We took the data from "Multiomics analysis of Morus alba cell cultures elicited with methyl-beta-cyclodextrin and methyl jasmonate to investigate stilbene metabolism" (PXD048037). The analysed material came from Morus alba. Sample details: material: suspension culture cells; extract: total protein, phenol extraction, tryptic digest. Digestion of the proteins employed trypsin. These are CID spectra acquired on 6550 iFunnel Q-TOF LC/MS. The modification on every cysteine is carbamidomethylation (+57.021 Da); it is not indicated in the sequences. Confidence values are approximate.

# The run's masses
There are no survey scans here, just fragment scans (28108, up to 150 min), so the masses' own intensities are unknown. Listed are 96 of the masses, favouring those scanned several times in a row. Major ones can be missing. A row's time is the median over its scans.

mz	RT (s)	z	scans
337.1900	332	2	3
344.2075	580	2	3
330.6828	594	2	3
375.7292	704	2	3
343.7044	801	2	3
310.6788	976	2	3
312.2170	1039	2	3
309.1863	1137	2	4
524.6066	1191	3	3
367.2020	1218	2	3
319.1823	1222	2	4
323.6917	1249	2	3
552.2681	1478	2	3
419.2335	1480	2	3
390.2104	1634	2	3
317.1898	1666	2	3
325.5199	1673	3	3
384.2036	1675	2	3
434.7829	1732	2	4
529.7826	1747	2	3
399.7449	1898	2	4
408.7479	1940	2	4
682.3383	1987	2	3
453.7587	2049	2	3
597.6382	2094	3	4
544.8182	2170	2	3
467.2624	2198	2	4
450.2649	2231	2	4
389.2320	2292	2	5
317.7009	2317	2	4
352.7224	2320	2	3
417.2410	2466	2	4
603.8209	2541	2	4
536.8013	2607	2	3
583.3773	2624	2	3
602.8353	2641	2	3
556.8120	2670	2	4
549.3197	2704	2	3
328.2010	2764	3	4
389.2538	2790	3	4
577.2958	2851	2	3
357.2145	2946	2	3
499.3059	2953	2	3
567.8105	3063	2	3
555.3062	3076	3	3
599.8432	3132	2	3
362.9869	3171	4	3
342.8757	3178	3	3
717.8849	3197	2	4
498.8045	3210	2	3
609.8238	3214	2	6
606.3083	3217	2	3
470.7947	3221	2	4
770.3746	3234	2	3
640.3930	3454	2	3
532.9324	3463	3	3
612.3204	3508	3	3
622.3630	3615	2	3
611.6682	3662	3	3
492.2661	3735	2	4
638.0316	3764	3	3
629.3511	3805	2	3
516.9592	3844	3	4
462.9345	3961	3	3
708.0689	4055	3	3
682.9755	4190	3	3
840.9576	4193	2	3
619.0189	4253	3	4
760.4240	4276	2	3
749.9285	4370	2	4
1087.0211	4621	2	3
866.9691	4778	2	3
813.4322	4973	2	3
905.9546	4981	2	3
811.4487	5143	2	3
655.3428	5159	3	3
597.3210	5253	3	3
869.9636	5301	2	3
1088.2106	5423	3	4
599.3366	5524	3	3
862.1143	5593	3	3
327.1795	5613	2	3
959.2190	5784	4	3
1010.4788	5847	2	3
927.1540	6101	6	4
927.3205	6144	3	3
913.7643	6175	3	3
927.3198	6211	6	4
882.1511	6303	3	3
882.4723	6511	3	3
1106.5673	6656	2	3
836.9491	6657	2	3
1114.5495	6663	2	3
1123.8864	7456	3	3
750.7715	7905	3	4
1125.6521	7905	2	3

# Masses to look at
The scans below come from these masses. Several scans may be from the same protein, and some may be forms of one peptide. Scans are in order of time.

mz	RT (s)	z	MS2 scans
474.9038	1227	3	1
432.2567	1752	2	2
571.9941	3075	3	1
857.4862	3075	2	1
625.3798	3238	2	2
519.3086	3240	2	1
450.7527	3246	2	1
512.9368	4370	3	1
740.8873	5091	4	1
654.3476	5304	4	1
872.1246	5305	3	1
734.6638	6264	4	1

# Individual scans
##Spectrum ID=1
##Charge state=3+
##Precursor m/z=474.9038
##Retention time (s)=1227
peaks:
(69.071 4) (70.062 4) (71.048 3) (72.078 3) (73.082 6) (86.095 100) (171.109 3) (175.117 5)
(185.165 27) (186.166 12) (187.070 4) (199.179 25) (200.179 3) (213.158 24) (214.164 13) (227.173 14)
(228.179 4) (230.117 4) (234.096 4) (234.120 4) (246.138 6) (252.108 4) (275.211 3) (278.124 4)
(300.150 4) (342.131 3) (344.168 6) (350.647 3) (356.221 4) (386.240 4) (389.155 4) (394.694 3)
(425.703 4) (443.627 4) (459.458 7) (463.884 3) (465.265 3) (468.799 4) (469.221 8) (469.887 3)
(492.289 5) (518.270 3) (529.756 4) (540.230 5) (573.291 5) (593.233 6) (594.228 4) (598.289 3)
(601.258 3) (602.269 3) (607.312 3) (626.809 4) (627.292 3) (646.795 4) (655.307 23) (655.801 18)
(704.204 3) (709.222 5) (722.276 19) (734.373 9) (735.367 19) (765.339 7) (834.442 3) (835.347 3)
Proposed peptide: IGGHHANEDFAVR - 99%
From: 18 kDa Sin3-associated polypeptide (L484_020767, W9S5P2, Morus notabilis)
Ion assignments:
86.10	imm L/I
655.31	y12++
469.22	precursor-NH3+++
344.17	b7++
492.29	y4
573.29	b6
175.12	y1
646.80	y12-NH3++
425.70	y7++
252.11	int GGH
529.76	y9++
607.31	y5
598.29	y10++
72.08	imm V
171.11	b2

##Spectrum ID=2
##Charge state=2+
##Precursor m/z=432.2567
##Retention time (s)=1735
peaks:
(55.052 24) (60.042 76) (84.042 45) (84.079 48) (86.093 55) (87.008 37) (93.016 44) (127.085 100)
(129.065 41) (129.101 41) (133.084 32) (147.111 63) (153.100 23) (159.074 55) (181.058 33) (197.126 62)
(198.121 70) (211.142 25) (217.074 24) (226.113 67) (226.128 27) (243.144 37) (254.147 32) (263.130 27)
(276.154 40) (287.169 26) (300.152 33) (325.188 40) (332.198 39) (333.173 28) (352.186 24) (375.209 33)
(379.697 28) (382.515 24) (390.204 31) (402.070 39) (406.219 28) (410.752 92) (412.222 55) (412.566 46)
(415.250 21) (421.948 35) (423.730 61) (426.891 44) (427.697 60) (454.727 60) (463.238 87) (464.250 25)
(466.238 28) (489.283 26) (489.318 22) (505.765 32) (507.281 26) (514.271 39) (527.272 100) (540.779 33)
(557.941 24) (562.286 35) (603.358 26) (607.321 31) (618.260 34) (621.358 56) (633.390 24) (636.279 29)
Proposed peptide: AK[Carbamyl]FVVEK - 35%; or other - 65%
From: Prohibitin (L484_010535, W9R5K3, Morus notabilis), if the peptide is right
Ion assignments:
147.11	y1
621.36	y5
129.10	y1-H2O
276.15	y2
243.14	b2
603.36	y5-H2O
489.28	b4

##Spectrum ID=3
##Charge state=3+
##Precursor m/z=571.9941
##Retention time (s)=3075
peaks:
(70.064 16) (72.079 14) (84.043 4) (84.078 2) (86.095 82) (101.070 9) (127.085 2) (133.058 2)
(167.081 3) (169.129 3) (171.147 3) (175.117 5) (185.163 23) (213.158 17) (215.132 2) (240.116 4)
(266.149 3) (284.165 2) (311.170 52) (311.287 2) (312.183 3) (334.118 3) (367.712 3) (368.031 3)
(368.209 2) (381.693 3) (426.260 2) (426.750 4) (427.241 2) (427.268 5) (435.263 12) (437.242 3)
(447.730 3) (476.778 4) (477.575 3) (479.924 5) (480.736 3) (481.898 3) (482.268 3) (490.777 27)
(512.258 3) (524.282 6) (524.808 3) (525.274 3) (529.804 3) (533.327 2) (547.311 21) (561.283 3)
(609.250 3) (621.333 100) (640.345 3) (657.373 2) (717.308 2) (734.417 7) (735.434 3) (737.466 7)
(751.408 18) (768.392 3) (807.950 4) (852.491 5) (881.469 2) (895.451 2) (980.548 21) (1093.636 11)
Proposed peptide: VLTRPVADQLPSVYR - 99%
From: Prohibitin (L484_010535, W9R5K3, Morus notabilis)
Ion assignments:
621.33	y5
86.10	imm L/I
311.17	y5++
490.78	b9++
185.16	a2
980.55	b9
751.41	y13++
213.16	b2
70.06	imm P
72.08	imm V
1093.64	b10
101.07	imm Q
734.42	y6
737.47	b7
524.28	y4
852.49	b8
175.12	y1
426.75	b8++
807.95	y14++
84.04	imm Q-NH3
367.71	y6++
482.27	b9-NH3++
480.74	y8-NH3++

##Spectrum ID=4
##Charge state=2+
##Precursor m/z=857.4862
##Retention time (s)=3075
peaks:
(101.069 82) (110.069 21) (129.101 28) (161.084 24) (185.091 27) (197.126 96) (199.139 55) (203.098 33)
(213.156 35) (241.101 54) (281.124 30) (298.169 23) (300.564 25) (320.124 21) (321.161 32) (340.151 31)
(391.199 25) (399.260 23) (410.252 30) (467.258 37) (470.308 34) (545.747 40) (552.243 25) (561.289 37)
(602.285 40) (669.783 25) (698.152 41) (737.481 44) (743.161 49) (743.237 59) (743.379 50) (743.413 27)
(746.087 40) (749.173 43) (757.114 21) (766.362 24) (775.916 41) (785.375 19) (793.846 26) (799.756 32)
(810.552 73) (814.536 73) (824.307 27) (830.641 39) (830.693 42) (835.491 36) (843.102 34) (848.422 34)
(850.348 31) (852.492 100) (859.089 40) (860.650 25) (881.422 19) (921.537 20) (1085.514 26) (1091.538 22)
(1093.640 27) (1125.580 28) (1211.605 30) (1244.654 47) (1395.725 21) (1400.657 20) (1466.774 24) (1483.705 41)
The same neutral mass as scan 3, at another charge and at about the same time. Recurring here: scan 3's b2, b7, b8 and b10.
Proposed peptide: VLTRPVADQLPSVYR - 90%
From: Prohibitin (L484_010535, W9R5K3, Morus notabilis)
Ion assignments:
852.49	b8
1244.65	y11
737.48	b7
213.16	b2
470.31	b4
321.16	y2-NH3
1093.64	b10

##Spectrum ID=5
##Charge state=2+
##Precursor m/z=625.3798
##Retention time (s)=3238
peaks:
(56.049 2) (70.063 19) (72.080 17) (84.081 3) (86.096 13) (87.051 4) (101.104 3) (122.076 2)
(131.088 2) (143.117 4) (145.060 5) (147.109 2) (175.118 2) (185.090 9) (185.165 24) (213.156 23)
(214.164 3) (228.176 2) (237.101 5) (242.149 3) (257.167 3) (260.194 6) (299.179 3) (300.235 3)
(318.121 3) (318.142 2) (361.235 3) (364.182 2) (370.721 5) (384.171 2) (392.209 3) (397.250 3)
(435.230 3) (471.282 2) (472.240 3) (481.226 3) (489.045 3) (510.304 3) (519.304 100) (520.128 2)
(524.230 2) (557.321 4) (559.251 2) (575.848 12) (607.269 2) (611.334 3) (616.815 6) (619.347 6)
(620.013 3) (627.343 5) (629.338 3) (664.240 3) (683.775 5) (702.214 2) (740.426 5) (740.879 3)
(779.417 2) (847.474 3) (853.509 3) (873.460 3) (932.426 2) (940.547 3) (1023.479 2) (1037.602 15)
Proposed peptide: VLPSIIHETLK - 99%
From: Prohibitin (L484_010535, W9R5K3, Morus notabilis)
Ion assignments:
519.30	y9++
185.17	a2
213.16	b2
70.06	imm P
72.08	imm V
1037.60	y9
86.10	imm L/I
575.85	y10++
260.19	y2
740.43	y6
627.34	y5
370.72	y6++
940.55	y8
853.51	y7
510.30	y9-H2O++
84.08	imm K-NH3
397.25	b4

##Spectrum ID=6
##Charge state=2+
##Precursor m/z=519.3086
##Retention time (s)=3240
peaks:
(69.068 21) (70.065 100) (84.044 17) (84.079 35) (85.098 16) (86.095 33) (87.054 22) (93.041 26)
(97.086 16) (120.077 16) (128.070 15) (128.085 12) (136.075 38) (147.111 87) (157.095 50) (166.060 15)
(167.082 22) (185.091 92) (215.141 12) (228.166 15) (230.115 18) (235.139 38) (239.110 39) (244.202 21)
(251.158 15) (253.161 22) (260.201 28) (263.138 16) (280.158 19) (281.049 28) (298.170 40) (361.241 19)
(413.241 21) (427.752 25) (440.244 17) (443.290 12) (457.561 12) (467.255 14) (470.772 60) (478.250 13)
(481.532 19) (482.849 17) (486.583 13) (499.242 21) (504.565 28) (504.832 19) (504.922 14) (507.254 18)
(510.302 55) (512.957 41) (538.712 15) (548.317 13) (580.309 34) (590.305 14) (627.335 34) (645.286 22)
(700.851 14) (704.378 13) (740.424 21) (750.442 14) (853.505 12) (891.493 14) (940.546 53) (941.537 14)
Compared with scan 5, this peptide measures about 212.14 Da lighter. Shared peaks include scan 5's y2, y5, y6, y7 and y8.
Proposed peptide: PSIIHETLK - 90%
From: Prohibitin (L484_010535, W9R5K3, Morus notabilis)
Ion assignments:
70.07	imm P
185.09	b2
147.11	y1
470.77	y8++
510.30	precursor-H2O++
940.55	y8
157.10	a2
298.17	b3
84.08	imm K-NH3
627.34	y5
86.10	imm L/I
260.20	y2
167.08	b2-H2O
740.42	y6
361.24	y3
280.16	b3-H2O
84.04	imm E-H2O
891.49	b8
548.32	b5
853.51	y7

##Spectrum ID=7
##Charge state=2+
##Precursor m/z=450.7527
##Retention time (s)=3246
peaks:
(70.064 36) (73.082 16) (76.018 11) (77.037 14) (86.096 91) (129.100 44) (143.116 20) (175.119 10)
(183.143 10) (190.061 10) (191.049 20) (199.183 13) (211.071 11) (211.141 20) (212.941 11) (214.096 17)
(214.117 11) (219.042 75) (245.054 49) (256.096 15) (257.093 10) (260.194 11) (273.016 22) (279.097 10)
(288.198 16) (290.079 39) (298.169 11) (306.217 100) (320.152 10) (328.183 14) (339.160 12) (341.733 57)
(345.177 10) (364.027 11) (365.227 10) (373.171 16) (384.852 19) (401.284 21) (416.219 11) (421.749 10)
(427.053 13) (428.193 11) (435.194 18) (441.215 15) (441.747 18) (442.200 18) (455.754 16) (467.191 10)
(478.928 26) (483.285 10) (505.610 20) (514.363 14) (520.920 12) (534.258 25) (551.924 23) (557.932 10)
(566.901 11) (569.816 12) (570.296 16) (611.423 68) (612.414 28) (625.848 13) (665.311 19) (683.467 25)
Proposed peptide: [Formyl]-TCPLLLR - 75%; or T[Formyl]CPLLLR - 10%
From: 18 kDa Sin3-associated polypeptide (L484_020767, W9S5P2, Morus notabilis)
Ion assignments for the leading candidate:
306.22	y5++
86.10	imm L/I
611.42	y5
290.08	b2
70.06	imm P
401.28	y3
441.75	precursor-H2O++
288.20	y2
514.36	y4
175.12	y1

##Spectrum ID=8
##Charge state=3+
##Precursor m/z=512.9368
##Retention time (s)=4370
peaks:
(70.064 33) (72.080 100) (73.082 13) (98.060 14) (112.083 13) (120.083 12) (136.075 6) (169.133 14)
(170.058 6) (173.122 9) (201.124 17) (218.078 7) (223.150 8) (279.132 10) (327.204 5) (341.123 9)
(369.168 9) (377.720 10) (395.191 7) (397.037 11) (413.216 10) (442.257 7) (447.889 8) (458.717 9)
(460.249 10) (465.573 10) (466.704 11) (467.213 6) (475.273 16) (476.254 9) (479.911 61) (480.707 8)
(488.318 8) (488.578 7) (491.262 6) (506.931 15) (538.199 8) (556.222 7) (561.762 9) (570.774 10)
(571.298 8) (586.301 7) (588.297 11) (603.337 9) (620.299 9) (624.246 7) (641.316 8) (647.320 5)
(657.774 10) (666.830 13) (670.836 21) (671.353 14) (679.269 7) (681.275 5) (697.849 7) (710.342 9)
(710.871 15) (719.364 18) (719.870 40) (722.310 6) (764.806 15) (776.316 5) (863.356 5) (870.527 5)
Proposed peptide: unidentified

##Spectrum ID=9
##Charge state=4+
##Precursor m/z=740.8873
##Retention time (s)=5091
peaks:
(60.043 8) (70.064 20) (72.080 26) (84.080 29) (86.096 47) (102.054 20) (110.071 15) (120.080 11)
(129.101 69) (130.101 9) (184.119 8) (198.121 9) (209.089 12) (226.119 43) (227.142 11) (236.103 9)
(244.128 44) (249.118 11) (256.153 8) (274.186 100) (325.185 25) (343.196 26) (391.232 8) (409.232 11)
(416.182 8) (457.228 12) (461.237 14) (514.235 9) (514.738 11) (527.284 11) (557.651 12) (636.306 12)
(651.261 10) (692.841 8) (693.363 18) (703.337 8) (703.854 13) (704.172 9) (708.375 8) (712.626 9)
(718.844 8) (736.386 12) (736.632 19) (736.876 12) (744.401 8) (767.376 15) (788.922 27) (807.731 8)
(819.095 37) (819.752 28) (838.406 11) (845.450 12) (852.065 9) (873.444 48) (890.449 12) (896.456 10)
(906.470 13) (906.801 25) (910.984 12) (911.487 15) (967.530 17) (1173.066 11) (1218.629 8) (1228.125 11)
Proposed peptide: DKVYPEGTHIMIPWFERPVIYDVR - 90%
From: Prohibitin (L484_010535, W9R5K3, Morus notabilis)
Ion assignments:
274.19	y2
873.44	y21+++
86.10	imm L/I
244.13	b2
226.12	b2-H2O
819.10	y20+++
84.08	imm K-NH3
788.92	y12++
72.08	imm V
343.20	b3
906.80	y22+++ isotope
325.19	b3-H2O
102.05	imm E
70.06	imm P
736.63	precursor-NH3++++
967.53	y15++
911.49	y14++ isotope
110.07	imm H
906.47	y22+++
736.39	precursor-H2O++++
910.98	y14++
736.88	precursor-NH3++++ isotope
845.45	y13++
636.31	b11++
120.08	imm F
1228.13	y20++
896.46	b22+++
692.84	b12++
391.23	int KVY

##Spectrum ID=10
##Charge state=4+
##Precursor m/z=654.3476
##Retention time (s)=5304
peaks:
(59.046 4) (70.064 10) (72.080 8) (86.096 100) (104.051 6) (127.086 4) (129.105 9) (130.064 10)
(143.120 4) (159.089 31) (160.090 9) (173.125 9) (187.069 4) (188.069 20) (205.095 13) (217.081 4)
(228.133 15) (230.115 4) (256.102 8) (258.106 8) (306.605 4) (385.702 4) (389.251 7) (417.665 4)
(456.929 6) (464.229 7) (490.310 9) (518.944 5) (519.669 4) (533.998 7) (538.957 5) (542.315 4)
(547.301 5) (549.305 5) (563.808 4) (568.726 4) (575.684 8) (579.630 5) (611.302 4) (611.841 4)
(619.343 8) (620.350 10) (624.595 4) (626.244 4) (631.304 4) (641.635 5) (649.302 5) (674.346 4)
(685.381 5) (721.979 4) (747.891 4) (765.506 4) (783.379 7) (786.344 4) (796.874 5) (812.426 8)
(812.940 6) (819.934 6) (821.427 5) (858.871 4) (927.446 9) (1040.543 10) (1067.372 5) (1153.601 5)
Proposed peptide: VFLHSDDLLLNLQEMNLETAKK[Carbamyl] - 15%; or VFLHSDDLLLNLQEMNLETAK[Carbamyl]K - 10%; or other - 75%
From: Prohibitin (L484_010535, W9R5K3, Morus notabilis), if the peptide is right
Ion assignments for the leading candidate:
86.10	imm L/I
1040.54	b9
927.45	b8
72.08	imm V
619.34	y5
464.23	b8++
389.25	y3
104.05	imm M
674.35	y11++

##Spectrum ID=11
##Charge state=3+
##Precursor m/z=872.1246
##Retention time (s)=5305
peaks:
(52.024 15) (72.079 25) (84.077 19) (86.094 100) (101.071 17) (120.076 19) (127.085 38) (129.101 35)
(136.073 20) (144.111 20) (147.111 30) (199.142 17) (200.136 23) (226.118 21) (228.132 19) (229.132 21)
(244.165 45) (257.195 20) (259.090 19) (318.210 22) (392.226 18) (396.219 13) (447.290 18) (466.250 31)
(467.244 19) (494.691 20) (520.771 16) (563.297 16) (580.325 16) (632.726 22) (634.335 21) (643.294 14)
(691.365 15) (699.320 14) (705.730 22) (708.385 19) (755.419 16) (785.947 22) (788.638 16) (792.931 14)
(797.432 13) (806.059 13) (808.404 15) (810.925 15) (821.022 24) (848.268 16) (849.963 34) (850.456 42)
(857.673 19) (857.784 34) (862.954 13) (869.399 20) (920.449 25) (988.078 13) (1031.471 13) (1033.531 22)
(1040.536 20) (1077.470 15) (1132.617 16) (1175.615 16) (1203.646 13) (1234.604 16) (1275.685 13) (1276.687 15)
Proposed peptide: unknown

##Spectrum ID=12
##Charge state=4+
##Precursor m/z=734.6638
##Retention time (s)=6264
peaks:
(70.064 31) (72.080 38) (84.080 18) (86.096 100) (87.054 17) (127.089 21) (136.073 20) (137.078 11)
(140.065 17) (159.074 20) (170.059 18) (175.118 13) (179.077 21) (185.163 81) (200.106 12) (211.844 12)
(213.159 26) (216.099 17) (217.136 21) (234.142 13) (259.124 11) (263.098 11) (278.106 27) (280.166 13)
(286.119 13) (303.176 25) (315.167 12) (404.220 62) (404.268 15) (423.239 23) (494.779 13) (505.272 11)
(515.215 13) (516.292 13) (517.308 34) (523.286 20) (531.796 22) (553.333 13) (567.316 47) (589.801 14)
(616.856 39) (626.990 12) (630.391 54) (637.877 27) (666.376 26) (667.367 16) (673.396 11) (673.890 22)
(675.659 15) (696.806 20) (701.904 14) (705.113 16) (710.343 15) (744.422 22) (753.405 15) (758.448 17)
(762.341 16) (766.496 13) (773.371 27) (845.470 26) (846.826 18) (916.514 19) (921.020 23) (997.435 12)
Proposed peptide: VLPSIIHETLK[Carbamyl]AVVAQYNASQLITQR - 35%; or other - 65%
From: Prohibitin (L484_010535, W9R5K3, Morus notabilis), if the peptide is right
Ion assignments:
86.10	imm L/I
185.16	a2
404.22	y3
630.39	y5
72.08	imm V
517.31	y4
70.06	imm P
637.88	b11++
845.47	y7
213.16	b2
303.18	y2
423.24	y7++
136.07	imm Y
159.07	int AS
916.51	y8
758.45	y6
87.05	imm N
175.12	y1
673.40	b12++

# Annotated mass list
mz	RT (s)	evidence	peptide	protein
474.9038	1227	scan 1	IGGHHANEDFAVR	18 kDa Sin3-associated polypeptide (W9S5P2)
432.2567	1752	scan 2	AK[Carbamyl]FVVEK (only a guess)	Prohibitin (W9R5K3), if the peptide is right
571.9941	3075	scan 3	VLTRPVADQLPSVYR	Prohibitin (W9R5K3)
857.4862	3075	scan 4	VLTRPVADQLPSVYR	Prohibitin (W9R5K3)
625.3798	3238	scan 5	VLPSIIHETLK	Prohibitin (W9R5K3)
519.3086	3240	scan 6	PSIIHETLK	Prohibitin (W9R5K3)
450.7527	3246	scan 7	[Formyl]-TCPLLLR (site uncertain)	18 kDa Sin3-associated polypeptide (W9S5P2)
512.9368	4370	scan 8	unknown	-
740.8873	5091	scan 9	DKVYPEGTHIMIPWFERPVIYDVR	Prohibitin (W9R5K3)
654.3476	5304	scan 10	VFLHSDDLLLNLQEMNLETAKK[Carbamyl] (only a guess)	Prohibitin (W9R5K3), if the peptide is right
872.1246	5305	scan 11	unknown	-
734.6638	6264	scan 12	VLPSIIHETLK[Carbamyl]AVVAQYNASQLITQR (only a guess)	Prohibitin (W9R5K3), if the peptide is right

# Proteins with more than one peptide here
- Scans 1 and 7: 2 peptides of 18 kDa Sin3-associated polypeptide (L484_020767, W9S5P2, Morus notabilis). These scans cover residues 29-35 and 40-52 of its 142 residues.
- Scans 3, 4, 5, 6 and 9: 4 peptides of Prohibitin (L484_010535, W9R5K3, Morus notabilis). These scans cover residues 57-80, 104-118 and 128-138 of its 288 residues. Scans 2, 10 and 12 may belong here too.